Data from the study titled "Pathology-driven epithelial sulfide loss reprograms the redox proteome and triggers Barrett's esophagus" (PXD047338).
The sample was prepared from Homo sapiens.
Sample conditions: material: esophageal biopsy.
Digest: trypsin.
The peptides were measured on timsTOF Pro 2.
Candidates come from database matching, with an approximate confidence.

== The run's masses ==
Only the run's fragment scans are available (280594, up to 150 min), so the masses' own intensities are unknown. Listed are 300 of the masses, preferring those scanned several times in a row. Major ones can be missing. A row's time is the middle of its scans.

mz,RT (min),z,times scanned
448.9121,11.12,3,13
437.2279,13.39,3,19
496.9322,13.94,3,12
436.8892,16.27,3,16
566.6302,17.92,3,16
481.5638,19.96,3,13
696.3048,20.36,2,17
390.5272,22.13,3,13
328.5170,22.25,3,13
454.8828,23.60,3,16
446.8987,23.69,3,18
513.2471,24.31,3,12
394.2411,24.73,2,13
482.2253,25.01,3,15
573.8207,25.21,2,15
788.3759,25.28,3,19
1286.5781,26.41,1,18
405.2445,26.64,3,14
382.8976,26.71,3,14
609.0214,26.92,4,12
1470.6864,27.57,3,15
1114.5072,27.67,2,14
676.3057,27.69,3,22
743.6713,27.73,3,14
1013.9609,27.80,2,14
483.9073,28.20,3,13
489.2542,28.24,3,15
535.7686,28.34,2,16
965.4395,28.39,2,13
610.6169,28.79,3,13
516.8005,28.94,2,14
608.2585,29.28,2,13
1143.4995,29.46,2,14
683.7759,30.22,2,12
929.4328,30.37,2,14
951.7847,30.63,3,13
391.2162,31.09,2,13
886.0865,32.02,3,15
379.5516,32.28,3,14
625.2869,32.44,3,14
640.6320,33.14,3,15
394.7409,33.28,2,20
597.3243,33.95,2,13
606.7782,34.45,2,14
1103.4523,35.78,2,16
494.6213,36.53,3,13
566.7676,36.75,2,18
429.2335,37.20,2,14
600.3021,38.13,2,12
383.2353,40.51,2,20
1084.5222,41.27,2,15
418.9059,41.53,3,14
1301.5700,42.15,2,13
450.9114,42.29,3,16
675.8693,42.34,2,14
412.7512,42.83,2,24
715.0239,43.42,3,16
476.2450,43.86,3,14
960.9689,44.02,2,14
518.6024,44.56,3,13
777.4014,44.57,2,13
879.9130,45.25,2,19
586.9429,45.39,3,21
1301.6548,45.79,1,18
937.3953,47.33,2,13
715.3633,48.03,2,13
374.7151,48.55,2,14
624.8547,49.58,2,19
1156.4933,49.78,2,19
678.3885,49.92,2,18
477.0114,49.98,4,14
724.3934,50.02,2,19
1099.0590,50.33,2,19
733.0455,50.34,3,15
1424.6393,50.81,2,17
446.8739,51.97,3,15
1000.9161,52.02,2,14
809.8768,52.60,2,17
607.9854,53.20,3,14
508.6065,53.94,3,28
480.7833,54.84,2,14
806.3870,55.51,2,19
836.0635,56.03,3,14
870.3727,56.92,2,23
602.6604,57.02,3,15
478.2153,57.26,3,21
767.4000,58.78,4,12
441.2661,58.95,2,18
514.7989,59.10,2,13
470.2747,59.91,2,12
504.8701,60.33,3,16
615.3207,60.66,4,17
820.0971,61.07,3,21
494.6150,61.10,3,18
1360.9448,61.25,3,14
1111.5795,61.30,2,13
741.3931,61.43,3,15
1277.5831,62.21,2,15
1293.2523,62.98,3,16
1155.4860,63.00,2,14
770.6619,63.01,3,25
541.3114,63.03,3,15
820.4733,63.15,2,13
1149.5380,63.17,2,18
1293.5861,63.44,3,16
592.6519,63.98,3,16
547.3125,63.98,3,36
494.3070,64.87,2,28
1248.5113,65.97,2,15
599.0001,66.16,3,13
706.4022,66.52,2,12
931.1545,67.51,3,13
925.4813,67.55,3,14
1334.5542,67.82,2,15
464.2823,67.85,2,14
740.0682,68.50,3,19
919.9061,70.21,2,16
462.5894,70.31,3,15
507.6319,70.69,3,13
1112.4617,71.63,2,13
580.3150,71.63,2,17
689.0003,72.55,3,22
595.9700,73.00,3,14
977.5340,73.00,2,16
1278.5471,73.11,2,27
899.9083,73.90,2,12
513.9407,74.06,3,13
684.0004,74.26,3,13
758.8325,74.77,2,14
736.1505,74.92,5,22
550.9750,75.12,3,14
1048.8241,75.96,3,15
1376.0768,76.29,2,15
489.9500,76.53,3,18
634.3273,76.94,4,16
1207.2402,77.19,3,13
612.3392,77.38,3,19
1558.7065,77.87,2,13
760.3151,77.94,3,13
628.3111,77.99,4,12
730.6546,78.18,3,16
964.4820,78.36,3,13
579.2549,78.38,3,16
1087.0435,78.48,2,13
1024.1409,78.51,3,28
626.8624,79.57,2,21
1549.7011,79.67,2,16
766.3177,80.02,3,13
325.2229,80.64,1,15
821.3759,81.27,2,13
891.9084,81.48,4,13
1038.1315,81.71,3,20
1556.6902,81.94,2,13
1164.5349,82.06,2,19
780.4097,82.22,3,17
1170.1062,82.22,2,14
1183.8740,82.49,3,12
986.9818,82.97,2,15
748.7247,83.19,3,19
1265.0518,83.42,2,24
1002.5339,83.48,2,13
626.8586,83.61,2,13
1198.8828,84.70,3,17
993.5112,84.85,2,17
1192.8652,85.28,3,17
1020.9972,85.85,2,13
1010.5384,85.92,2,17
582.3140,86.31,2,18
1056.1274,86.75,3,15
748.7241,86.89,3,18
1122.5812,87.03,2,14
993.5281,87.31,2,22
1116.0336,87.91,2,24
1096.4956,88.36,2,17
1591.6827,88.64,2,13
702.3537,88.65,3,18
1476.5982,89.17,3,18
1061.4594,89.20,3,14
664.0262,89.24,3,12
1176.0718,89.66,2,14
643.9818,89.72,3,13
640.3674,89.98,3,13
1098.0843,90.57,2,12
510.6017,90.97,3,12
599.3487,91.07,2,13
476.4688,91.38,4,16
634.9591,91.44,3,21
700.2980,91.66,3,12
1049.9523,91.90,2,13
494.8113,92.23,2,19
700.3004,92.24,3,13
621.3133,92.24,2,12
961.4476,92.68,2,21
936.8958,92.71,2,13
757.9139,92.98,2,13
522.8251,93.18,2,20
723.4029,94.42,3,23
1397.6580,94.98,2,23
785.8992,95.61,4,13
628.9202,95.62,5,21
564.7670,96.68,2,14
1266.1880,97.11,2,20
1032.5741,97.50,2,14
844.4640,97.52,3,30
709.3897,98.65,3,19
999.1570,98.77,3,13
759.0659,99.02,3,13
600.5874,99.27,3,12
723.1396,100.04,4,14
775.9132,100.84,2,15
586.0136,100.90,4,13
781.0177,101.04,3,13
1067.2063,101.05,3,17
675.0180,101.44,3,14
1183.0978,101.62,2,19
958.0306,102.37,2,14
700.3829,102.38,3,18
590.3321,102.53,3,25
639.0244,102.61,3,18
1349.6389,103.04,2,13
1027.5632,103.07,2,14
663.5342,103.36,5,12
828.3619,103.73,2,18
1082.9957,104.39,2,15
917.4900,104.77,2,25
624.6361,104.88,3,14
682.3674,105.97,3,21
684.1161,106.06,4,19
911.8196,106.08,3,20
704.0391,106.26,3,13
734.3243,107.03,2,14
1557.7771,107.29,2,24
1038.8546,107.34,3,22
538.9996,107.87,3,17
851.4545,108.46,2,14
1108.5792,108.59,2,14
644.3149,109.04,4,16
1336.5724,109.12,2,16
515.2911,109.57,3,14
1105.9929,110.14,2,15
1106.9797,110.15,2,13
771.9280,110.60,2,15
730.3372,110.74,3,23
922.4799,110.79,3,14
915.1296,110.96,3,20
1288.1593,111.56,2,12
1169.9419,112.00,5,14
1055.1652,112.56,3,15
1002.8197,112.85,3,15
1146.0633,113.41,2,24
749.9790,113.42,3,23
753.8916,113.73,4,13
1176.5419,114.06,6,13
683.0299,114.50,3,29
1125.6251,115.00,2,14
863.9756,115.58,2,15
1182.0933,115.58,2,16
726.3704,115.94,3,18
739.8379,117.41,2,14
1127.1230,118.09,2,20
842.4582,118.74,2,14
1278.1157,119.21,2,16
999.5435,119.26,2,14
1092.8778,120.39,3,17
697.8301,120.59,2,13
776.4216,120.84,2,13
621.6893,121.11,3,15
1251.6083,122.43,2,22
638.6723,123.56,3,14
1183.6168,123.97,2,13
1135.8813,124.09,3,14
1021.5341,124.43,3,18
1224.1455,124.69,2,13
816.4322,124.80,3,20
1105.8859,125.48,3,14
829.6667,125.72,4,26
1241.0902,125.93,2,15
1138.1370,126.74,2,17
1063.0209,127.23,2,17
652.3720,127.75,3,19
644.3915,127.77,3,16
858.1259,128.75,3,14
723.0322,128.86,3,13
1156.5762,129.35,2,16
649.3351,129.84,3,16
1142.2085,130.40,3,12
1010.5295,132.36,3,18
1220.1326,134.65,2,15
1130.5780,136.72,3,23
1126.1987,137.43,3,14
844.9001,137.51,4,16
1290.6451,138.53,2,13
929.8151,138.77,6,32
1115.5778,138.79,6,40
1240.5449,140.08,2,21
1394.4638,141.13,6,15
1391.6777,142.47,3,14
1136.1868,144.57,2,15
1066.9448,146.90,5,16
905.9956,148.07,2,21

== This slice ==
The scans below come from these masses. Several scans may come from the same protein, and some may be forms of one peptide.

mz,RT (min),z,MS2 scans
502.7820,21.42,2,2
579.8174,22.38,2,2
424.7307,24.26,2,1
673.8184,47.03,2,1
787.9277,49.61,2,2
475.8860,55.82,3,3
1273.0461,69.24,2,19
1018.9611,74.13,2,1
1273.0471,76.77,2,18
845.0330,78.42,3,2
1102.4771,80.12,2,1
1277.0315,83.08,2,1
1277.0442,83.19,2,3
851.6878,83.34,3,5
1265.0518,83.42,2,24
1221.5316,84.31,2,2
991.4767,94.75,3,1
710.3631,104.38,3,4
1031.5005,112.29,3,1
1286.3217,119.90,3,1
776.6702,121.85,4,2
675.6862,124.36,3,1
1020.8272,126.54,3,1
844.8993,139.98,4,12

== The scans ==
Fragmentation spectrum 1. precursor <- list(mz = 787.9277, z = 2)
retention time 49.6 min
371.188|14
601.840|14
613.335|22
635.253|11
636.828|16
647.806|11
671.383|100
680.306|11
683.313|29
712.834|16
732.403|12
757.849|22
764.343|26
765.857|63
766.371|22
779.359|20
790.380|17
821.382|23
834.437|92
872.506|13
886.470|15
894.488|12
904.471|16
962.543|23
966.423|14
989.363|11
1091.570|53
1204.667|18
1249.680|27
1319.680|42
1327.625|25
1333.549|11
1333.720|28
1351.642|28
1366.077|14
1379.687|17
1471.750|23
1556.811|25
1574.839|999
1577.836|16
Match: LQELEKYPGIQTR (prob. 99%)
Source protein: Dehydrogenase/reductase SDR family member 6 (BDH2, Q9BUT1)
Assigned peaks: {"1574.839": "prec", "671.383": "y6", "834.437": "y7", "1091.570": "y9", "1333.720": "y11", "962.543": "y8", "1204.667": "y10", "904.471": "b7", "886.470": "b7-H2O", "371.188": "b3"}

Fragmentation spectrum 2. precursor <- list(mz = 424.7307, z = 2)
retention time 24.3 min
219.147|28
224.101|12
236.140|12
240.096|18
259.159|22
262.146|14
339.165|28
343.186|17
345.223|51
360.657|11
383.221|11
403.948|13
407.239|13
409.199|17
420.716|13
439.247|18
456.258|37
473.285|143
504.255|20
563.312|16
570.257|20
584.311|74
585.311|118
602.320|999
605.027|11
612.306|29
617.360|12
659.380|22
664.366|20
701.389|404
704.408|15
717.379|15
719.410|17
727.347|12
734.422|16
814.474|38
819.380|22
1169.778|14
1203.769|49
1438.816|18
Match: FVEQVAR (prob. 98%)
Source protein: Collagen alpha-2(VI) chain (COL6A2, P12110)
Assigned peaks: {"602.320": "y5", "701.389": "y6", "473.285": "y4", "585.311": "b5-H2O", "584.311": "y5-H2O", "345.223": "y3", "456.258": "y4-NH3", "219.147": "a2", "504.255": "b4"}

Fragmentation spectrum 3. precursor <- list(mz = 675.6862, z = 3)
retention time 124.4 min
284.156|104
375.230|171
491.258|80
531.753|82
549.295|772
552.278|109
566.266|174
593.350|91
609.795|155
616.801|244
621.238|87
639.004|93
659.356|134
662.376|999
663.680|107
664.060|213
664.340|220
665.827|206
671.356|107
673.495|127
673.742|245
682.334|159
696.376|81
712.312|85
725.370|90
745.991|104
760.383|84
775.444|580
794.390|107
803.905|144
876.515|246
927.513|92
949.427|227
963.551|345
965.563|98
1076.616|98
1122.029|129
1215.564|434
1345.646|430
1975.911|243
Match: M(ox)KQELSSELSTLLSSLSR (prob. 90%)
Source protein: Nucleoporin NUP188 (NUP188, Q5SRE5)
Assigned peaks: {"662.376": "y6", "549.295": "y5", "775.444": "y7", "1345.646": "b12-H2O", "963.551": "y9", "876.515": "y8", "616.801": "b11-H2O++", "949.427": "b8", "566.266": "b10-H2O++", "375.230": "y3", "682.334": "b12++", "1076.616": "y10", "531.753": "b9++"}

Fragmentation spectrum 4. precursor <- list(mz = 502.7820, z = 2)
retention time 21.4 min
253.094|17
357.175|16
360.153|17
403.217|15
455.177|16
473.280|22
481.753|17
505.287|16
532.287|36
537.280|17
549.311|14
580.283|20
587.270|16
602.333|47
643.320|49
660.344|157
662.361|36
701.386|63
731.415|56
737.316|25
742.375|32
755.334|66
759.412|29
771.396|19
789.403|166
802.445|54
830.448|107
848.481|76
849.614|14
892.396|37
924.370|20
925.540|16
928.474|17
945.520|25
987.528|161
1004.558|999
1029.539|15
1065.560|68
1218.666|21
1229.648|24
Relative to scan 2, this peptide measures about 156.10 Da heavier. Recurring here: scan 2's y4 and y6. Shifted by that mass: that scan's b4 to 660.344 (b5 here).
Match: RFVEQVAR (prob. 99%)
Source protein: Collagen alpha-2(VI) chain (COL6A2, P12110)
Assigned peaks: {"1004.558": "prec", "660.344": "b5", "830.448": "b7", "701.386": "y6", "731.415": "a6", "643.320": "b5-NH3", "532.287": "b4", "742.375": "b6-NH3", "759.412": "b6", "473.280": "y4", "357.175": "int(VEQ)"}

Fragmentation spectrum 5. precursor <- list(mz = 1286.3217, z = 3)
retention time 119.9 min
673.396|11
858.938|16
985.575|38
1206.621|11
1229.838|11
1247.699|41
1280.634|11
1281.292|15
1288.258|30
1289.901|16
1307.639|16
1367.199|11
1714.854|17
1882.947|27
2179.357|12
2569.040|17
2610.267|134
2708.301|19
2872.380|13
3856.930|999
Match: unknown

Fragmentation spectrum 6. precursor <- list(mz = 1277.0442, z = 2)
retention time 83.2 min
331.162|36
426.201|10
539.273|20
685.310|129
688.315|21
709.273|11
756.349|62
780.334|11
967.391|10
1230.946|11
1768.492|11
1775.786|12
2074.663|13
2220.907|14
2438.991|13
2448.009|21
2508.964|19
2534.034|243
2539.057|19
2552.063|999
Match: DNLTLWTADNAGEEGGEAPQEPQS with an aluminium ion in place of three protons (+23.958 Da); the site is not settled (prob. 40%); alternatively none of these (prob. 60%)
Source protein: 14-3-3 protein sigma (SFN, P31947), if the peptide is right
Assigned peaks: {"685.310": "y6", "756.349": "y7", "331.162": "y3", "2448.009": "b23", "539.273": "b5-H2O", "426.201": "b4-H2O"}

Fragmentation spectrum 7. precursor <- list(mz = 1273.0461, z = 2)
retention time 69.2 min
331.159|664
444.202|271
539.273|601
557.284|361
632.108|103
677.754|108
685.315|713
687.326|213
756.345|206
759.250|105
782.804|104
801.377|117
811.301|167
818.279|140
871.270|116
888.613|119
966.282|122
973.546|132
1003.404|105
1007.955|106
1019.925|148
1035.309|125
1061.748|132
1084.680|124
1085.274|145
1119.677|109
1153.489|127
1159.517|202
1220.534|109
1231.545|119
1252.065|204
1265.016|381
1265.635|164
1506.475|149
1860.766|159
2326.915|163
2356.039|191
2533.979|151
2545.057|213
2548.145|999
Match: DNLTLW(ox)TADNAGEEGGEAPQEPQS (prob. 35%); alternatively none of these (prob. 65%)
Source protein: 14-3-3 protein sigma (SFN, P31947), if the peptide is right
Assigned peaks: {"685.315": "y6", "331.159": "y3", "539.273": "b5-H2O", "557.284": "b5", "444.202": "b4", "2545.057": "prec", "756.345": "y7", "1860.766": "b18", "1231.545": "b11"}

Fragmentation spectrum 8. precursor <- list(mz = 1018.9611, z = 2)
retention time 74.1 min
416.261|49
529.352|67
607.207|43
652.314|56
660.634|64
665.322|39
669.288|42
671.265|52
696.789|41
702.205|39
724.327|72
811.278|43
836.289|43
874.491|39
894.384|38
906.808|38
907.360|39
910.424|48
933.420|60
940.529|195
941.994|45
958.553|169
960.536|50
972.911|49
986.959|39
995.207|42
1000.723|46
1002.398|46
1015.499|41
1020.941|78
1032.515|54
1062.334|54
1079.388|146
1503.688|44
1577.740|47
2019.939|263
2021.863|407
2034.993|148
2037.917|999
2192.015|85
Match: M(ox)NSEEEDEVW(ox)QVIIGAR (prob. 40%); alternatively none of these (prob. 60%)
Source protein: Diablo IAP-binding mitochondrial protein (DIABLO, Q9NR28), if the peptide is right
Assigned peaks: {"958.553": "y8", "1079.388": "b9", "529.352": "y5", "416.261": "y4", "607.207": "b5"}

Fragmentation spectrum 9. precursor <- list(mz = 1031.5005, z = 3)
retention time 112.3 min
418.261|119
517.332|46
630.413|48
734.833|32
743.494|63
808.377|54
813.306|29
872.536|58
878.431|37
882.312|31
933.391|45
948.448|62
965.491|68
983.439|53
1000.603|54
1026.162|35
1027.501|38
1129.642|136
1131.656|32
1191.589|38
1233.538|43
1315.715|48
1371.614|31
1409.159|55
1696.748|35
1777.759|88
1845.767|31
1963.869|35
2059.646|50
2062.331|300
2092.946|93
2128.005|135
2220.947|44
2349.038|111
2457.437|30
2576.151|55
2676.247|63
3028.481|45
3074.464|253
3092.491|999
Match: QFAPIHAEAPEFM(diox)EM(ox)SVEQEILVTGIK (prob. 35%); alternatively none of these (prob. 65%)
Source protein: ATP synthase F(1) complex subunit beta, mitochondrial (ATP5F1B, P06576), if the peptide is right
Assigned peaks: {"3092.491": "prec", "1129.642": "y10", "2128.005": "y18", "418.261": "y4", "1777.759": "b15", "965.491": "b9", "743.494": "y7", "948.448": "b9-NH3", "872.536": "y8", "2576.151": "b22", "1000.603": "y9", "630.413": "y6", "517.332": "y5", "2220.947": "b19", "1191.589": "b11", "1963.869": "b17"}

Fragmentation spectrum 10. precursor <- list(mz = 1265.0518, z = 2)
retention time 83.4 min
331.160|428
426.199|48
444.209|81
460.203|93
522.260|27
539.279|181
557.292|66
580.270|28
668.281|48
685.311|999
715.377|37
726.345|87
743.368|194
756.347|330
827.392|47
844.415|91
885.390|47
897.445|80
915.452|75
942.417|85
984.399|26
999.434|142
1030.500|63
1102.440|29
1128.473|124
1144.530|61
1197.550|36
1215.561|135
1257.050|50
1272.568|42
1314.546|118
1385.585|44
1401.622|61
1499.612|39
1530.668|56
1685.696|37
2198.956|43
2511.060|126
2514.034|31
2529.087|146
Match: DNLTLWTADNAGEEGGEAPQEPQS (prob. 99%)
Source protein: 14-3-3 protein sigma (SFN, P31947)
Assigned peaks: {"685.311": "y6", "331.160": "y3", "756.347": "y7", "743.368": "b6", "539.279": "b5-H2O", "2529.087": "prec", "999.434": "y10", "1215.561": "b11", "1128.473": "y11", "1314.546": "y13", "460.203": "y4", "844.415": "b7", "726.345": "b6-NH3", "942.417": "y9", "444.209": "b4", "897.445": "b8-H2O", "915.452": "b8", "557.292": "b5", "1030.500": "b9", "1144.530": "b10", "1401.622": "b13", "1530.668": "b14", "426.199": "b4-H2O", "668.281": "y6-NH3", "885.390": "y8", "827.392": "b7-NH3", "1385.585": "y14", "2198.956": "b21", "1272.568": "b12", "1499.612": "y15", "1685.696": "y17", "715.377": "a6", "1197.550": "b11-H2O", "580.270": "int(PQEPQ)"}

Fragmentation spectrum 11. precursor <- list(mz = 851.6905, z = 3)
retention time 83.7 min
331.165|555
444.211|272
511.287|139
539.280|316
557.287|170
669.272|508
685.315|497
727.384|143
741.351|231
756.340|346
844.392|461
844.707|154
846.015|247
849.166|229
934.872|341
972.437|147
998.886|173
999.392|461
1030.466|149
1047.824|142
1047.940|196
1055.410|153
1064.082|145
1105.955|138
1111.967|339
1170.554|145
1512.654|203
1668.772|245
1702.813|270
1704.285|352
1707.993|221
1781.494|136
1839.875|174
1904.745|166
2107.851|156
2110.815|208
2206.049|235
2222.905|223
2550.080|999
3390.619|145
Match: DNLTLWTADNAGEEGGEAPQEPQS with an aluminium ion in place of three protons (+23.958 Da) (unlocalised) (prob. 40%); alternatively none of these (prob. 60%)
Source protein: 14-3-3 protein sigma (SFN, P31947), if the peptide is right
Assigned peaks: {"331.165": "y3", "685.315": "y6", "756.340": "y7", "539.280": "b5-H2O", "444.211": "b4", "846.015": "prec-NH3+++", "2222.905": "b21", "557.287": "b5", "1030.466": "b9"}

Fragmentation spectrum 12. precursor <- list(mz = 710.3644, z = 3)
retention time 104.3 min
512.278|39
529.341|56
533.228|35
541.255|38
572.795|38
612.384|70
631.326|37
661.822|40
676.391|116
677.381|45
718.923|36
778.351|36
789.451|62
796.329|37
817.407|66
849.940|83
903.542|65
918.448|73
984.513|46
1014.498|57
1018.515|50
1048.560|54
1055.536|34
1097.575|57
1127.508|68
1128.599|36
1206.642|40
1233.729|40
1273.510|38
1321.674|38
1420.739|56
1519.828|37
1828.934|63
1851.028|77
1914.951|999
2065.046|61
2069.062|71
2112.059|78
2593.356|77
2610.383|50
Match: TLSEDSYKDSTLIM(ox)QLLR (prob. 70%); alternatively none of these (prob. 30%)
Source protein: 14-3-3 protein sigma (SFN, P31947), if the peptide is right
Assigned peaks: {"1914.951": "y16", "676.391": "y5", "849.940": "y14++", "612.384": "y5-CH4SO", "789.451": "y6", "529.341": "y4", "661.822": "b12-H2O++", "796.329": "b7"}

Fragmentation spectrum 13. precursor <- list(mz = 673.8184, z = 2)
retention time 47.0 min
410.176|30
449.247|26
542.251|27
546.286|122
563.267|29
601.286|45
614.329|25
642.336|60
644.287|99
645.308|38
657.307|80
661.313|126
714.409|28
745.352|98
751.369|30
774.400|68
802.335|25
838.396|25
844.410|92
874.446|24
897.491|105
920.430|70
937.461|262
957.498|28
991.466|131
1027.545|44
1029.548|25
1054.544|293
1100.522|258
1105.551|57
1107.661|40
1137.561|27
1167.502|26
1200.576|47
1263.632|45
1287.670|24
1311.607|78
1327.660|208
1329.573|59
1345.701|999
Match: M(ox)VYYLDPSSQK (prob. 99%)
Source protein: N-alpha-acetyltransferase 15, NatA auxiliary subunit (NAA15, Q9BXJ9)
Assigned peaks: {"937.461": "y8", "1100.522": "y9", "661.313": "y6", "546.286": "y5", "644.287": "y6-NH3", "920.430": "y8-NH3", "774.400": "y7", "410.176": "b3", "542.251": "y9-NH3++"}

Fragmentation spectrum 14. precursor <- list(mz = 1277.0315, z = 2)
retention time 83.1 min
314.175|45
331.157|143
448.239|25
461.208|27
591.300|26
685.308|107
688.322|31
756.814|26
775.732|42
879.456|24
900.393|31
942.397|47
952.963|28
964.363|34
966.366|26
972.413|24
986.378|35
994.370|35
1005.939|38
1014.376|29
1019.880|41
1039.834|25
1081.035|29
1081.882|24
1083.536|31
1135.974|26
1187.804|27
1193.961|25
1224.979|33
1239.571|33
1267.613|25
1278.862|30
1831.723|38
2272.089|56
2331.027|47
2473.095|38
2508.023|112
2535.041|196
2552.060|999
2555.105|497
Match: DNLTLWTADNAGEEGGEAPQEPQS plus an aluminium ion in place of three protons (+23.958 Da), site not determined (prob. 35%); alternatively none of these (prob. 65%)
Source protein: 14-3-3 protein sigma (SFN, P31947), if the peptide is right
Assigned peaks: {"331.157": "y3", "685.308": "y6", "966.366": "y9"}

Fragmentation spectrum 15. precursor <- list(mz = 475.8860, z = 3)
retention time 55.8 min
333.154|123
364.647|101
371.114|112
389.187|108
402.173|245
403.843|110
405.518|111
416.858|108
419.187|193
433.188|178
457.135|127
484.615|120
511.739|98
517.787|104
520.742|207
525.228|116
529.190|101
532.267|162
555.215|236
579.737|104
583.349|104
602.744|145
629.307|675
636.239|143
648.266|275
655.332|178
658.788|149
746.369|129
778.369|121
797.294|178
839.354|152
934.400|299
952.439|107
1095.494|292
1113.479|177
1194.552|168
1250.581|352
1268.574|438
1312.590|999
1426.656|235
Match: IM(ox)NVIGEPIDER with an aluminium ion in place of three protons (+23.958 Da) (unlocalised) (prob. 35%); alternatively none of these (prob. 65%)
Source protein: ATP synthase F(1) complex subunit beta, mitochondrial (ATP5F1B, P06576), if the peptide is right
Assigned peaks: {"1312.590": "y11", "419.187": "y3", "839.354": "y7", "389.187": "y10+++", "952.439": "y8"}

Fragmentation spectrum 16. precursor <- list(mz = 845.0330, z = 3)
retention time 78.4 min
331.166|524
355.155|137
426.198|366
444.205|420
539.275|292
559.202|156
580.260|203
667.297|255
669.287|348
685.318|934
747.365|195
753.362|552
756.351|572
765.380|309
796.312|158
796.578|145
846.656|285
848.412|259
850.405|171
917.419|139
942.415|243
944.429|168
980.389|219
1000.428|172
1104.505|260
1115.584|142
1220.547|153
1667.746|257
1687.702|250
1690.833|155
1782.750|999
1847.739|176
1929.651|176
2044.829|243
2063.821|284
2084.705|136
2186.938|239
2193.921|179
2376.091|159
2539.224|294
Match: DNLTLW(kyn)TADNAGEEGGEAPQEPQS (prob. 40%); alternatively none of these (prob. 60%)
Source protein: 14-3-3 protein sigma (SFN, P31947), if the peptide is right
Assigned peaks: {"685.318": "y6", "756.351": "y7", "444.205": "b4", "426.198": "b4-H2O", "539.275": "b5-H2O", "848.412": "b7", "667.297": "y6-H2O", "942.415": "y9", "747.365": "b6"}

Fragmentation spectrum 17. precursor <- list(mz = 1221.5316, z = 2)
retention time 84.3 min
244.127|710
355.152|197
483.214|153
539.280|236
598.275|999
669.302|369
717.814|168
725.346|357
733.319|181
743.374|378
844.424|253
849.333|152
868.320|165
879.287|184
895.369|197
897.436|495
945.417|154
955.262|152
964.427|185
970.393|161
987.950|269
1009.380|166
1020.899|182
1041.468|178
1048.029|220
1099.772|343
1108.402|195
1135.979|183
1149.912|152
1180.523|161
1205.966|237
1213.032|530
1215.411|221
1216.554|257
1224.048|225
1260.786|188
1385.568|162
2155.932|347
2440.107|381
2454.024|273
Against scan 10, the neutral mass is about 87.04 Da lighter. The peaks in common include that scan's b6 and b7. Moved by the same mass: that scan's y3 to 244.127 (y2 here), y6 to 598.275 (y5 here).
Match: DNLTLWTADNAGEEGGEAPQEPQ (prob. 60%); alternatively none of these (prob. 40%)
Source protein: 14-3-3 protein sigma (SFN, P31947), if the peptide is right
Assigned peaks: {"598.275": "y5", "244.127": "y2", "1213.032": "prec-NH3++", "897.436": "b8-H2O", "743.374": "b6", "844.424": "b7", "539.280": "b5-H2O", "895.369": "y9-NH3", "1041.468": "y10", "483.214": "y4-H2O"}

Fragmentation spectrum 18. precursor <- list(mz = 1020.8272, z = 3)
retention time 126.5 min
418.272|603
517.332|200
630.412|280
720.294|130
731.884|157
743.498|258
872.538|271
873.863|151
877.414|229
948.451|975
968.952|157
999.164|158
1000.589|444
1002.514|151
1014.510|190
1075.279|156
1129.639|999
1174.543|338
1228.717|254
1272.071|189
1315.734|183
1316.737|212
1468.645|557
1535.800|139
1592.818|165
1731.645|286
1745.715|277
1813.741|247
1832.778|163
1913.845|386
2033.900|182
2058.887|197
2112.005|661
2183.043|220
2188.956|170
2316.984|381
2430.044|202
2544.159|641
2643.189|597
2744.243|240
Match: QFAPIHAEAPEFM(ox)EMSVEQEILVTGIK (prob. 65%); alternatively QFAPIHAEAPEFMEM(ox)SVEQEILVTGIK (prob. 25%)
Source protein: ATP synthase F(1) complex subunit beta, mitochondrial (ATP5F1B, P06576)
Assigned peaks (first sequence): {"1129.639": "y10", "948.451": "b9-NH3", "2544.159": "b22", "2643.189": "b23", "1468.645": "b13-NH3", "1000.589": "y9", "1913.845": "b17-H2O", "1174.543": "b11-NH3", "630.412": "y6", "872.538": "y8", "743.498": "y7", "1228.717": "y11", "2744.243": "b24", "877.414": "b8-NH3", "1316.737": "y12 iso1", "517.332": "y5", "1315.734": "y12", "2188.956": "b19", "1832.778": "b16"}

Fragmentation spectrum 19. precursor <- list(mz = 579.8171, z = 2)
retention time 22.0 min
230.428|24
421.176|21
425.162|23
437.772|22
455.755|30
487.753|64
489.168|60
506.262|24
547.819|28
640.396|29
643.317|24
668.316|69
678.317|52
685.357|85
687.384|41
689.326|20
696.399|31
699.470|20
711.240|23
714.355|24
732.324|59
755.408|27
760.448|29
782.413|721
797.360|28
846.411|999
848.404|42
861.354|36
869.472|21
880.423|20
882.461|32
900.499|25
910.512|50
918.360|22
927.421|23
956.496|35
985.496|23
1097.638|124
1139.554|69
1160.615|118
Match: ALKPANM(ox)LER (prob. 90%)
Source protein: N-alpha-acetyltransferase 15, NatA auxiliary subunit (NAA15, Q9BXJ9)
Assigned peaks: {"846.411": "y7", "782.413": "y7-CH4SO", "487.753": "y8++", "732.324": "y6-NH3", "678.317": "y5", "910.512": "y8-CH4SO", "956.496": "y8-H2O", "547.819": "prec-CH4SO++"}

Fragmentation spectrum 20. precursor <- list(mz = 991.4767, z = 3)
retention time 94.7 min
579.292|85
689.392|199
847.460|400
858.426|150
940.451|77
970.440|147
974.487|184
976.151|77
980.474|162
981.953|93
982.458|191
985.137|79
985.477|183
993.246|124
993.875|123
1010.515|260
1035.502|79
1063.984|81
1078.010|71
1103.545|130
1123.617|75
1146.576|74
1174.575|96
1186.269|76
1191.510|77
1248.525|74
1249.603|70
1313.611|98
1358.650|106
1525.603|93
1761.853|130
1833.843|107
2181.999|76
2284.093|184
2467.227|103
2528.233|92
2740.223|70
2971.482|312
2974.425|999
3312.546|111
Match: DIQDNKFIEAGQFNDNLYGTSIQSVR (prob. 90%)
Source protein: Disks large homolog 3 (DLG3, Q92796)
Assigned peaks: {"847.460": "y8", "1010.515": "y9", "689.392": "y6", "982.458": "b17++ iso1", "974.487": "b8", "2284.093": "b20", "985.477": "prec-H2O+++", "1103.545": "b9", "1174.575": "b10", "981.953": "b17++", "1123.617": "y10", "1146.576": "a10"}

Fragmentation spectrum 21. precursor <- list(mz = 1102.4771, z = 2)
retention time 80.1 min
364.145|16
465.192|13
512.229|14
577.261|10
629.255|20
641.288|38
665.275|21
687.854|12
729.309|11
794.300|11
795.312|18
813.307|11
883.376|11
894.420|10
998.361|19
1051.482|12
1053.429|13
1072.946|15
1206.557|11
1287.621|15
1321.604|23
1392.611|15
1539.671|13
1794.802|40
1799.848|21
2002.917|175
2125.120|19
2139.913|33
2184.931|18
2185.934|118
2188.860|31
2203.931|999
Match: unassigned

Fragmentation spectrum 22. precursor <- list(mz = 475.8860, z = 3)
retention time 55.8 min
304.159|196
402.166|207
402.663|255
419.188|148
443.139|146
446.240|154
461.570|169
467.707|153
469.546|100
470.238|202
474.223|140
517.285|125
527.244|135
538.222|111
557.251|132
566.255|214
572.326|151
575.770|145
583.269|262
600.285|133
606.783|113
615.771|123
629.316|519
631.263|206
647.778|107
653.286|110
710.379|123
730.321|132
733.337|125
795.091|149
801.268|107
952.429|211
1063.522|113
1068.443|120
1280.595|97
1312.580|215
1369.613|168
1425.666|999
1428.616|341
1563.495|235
Match: IM(ox)NVIGEPIDER and an aluminium ion in place of three protons (+23.958 Da), position not fixed by the fragments (prob. 90%)
Source protein: ATP synthase F(1) complex subunit beta, mitochondrial (ATP5F1B, P06576)
Assigned peaks: {"629.316": "y5", "583.269": "y10++", "1312.580": "y11", "952.429": "y8", "402.166": "y3-NH3", "304.159": "y2", "467.707": "y8-H2O++", "419.188": "y3", "733.337": "b7-CH4SO", "647.778": "y11-H2O++"}

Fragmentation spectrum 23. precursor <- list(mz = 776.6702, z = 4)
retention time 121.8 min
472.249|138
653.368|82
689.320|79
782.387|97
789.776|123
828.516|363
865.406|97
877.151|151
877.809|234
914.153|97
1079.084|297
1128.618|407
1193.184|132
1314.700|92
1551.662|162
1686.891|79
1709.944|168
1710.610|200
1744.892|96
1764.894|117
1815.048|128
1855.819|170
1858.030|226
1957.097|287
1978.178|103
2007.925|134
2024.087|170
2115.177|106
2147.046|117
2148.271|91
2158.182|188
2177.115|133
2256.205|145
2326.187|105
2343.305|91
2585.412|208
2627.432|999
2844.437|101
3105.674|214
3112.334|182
Match: FLSQPFQVAEVFTGHM(ox)GK(carb)LVPLKETIK (prob. 30%); alternatively none of these (prob. 70%)
Source protein: ATP synthase F(1) complex subunit beta, mitochondrial (ATP5F1B, P06576), if the peptide is right
Assigned peaks: {"1128.618": "y20++", "828.516": "y7", "1079.084": "y19++", "1957.097": "y17", "1858.030": "y16", "2256.205": "y20", "472.249": "int(PFQV)", "2177.115": "b19", "2844.437": "b25", "1314.700": "y23++"}

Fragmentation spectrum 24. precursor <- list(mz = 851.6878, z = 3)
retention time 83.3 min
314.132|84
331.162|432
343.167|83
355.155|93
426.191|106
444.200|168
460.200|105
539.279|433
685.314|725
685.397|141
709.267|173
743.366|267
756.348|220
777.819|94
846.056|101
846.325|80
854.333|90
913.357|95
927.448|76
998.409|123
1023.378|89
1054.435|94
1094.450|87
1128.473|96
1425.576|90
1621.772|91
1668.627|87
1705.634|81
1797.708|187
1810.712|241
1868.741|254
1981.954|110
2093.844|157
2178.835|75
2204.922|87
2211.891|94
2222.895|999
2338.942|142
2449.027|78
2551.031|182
Match: DNLTLWTADNAGEEGGEAPQEPQS and an aluminium ion in place of three protons (+23.958 Da), position not fixed by the fragments (prob. 40%); alternatively none of these (prob. 60%)
Source protein: 14-3-3 protein sigma (SFN, P31947), if the peptide is right
Assigned peaks: {"2222.895": "b21", "685.314": "y6", "539.279": "b5-H2O", "331.162": "y3", "743.366": "b6", "1868.741": "b18", "1810.712": "y18", "756.348": "y7", "1797.708": "b17", "444.200": "b4", "2093.844": "b20", "426.191": "b4-H2O", "460.200": "y4", "1128.473": "y11", "1425.576": "b13", "314.132": "y3-NH3"}

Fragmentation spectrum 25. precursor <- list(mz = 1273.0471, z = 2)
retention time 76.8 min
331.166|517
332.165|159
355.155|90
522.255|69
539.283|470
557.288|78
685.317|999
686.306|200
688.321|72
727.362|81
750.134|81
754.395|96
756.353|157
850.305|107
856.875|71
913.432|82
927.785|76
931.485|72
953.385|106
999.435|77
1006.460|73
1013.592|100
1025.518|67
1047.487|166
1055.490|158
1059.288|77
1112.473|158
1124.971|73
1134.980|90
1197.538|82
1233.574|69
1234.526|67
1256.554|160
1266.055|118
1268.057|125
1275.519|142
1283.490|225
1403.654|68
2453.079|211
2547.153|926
Match: DNLTLW(ox)TADNAGEEGGEAPQEPQS (prob. 35%); alternatively none of these (prob. 65%)
Source protein: 14-3-3 protein sigma (SFN, P31947), if the peptide is right
Assigned peaks: {"685.317": "y6", "331.166": "y3", "539.283": "b5-H2O", "756.353": "y7", "913.432": "b8-H2O", "557.288": "b5", "999.435": "y10"}

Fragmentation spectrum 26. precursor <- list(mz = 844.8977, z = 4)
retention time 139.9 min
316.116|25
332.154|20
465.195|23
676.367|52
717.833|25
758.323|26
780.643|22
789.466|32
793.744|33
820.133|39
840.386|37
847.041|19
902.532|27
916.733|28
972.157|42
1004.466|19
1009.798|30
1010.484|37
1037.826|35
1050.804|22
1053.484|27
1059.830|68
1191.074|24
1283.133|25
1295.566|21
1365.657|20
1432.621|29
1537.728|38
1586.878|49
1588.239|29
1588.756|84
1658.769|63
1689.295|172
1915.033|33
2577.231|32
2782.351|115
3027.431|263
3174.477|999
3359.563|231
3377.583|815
Match: unassigned

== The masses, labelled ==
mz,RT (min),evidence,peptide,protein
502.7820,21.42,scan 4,RFVEQVAR,COL6A2
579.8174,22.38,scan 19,ALKPANM(ox)LER,NAA15
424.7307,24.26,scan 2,FVEQVAR,COL6A2
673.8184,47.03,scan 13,M(ox)VYYLDPSSQK,NAA15
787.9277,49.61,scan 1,LQELEKYPGIQTR,BDH2
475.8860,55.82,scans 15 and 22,"IM(ox)NVIGEPIDER plus an aluminium ion in place of three protons (+23.958 Da), site not determined",ATP5F1B
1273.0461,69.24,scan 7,DNLTLW(ox)TADNAGEEGGEAPQEPQS (only a guess),"SFN, if the peptide is right"
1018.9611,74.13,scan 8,M(ox)NSEEEDEVW(ox)QVIIGAR (only a guess),"DIABLO, if the peptide is right"
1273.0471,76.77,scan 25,DNLTLW(ox)TADNAGEEGGEAPQEPQS (only a guess),"SFN, if the peptide is right"
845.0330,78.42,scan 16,DNLTLW(kyn)TADNAGEEGGEAPQEPQS (only a guess),"SFN, if the peptide is right"
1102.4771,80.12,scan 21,unassigned,-
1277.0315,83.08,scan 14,DNLTLWTADNAGEEGGEAPQEPQS with an aluminium ion in place of three protons (+23.958 Da); the site is not settled (only a guess),"SFN, if the peptide is right"
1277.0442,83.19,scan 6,"DNLTLWTADNAGEEGGEAPQEPQS, carrying an aluminium ion in place of three protons (+23.958 Da) at an undetermined site (only a guess)","SFN, if the peptide is right"
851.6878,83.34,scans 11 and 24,"DNLTLWTADNAGEEGGEAPQEPQS, carrying an aluminium ion in place of three protons (+23.958 Da) at an undetermined site (only a guess)","SFN, if the peptide is right"
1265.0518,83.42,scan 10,DNLTLWTADNAGEEGGEAPQEPQS,SFN
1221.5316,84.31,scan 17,DNLTLWTADNAGEEGGEAPQEPQ (uncertain),"SFN, if the peptide is right"
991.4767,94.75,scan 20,DIQDNKFIEAGQFNDNLYGTSIQSVR,DLG3
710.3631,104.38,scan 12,TLSEDSYKDSTLIM(ox)QLLR (uncertain),"SFN, if the peptide is right"
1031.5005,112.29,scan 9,QFAPIHAEAPEFM(diox)EM(ox)SVEQEILVTGIK (only a guess),"ATP5F1B, if the peptide is right"
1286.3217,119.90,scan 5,unassigned,-
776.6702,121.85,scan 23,FLSQPFQVAEVFTGHM(ox)GK(carb)LVPLKETIK (only a guess),"ATP5F1B, if the peptide is right"
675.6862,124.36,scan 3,M(ox)KQELSSELSTLLSSLSR,NUP188
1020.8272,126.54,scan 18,QFAPIHAEAPEFM(ox)EMSVEQEILVTGIK (site uncertain),ATP5F1B
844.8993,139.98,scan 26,unassigned,-

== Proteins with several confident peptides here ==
- Scans 2 and 4: 2 peptides of Collagen alpha-2(VI) chain (COL6A2, P12110). These scans cover residues 854-861 of its 1019 residues.
- Scans 13 and 19: 2 peptides of N-alpha-acetyltransferase 15, NatA auxiliary subunit (NAA15, Q9BXJ9). These scans cover residues 267-276 and 771-781 of its 866 residues.
- Scans 18 and 22: 2 peptides of ATP synthase F(1) complex subunit beta, mitochondrial (ATP5F1B, P06576). These scans cover residues 144-155 and 162-188 of its 529 residues. Scans 9, 15 and 23 may belong here too.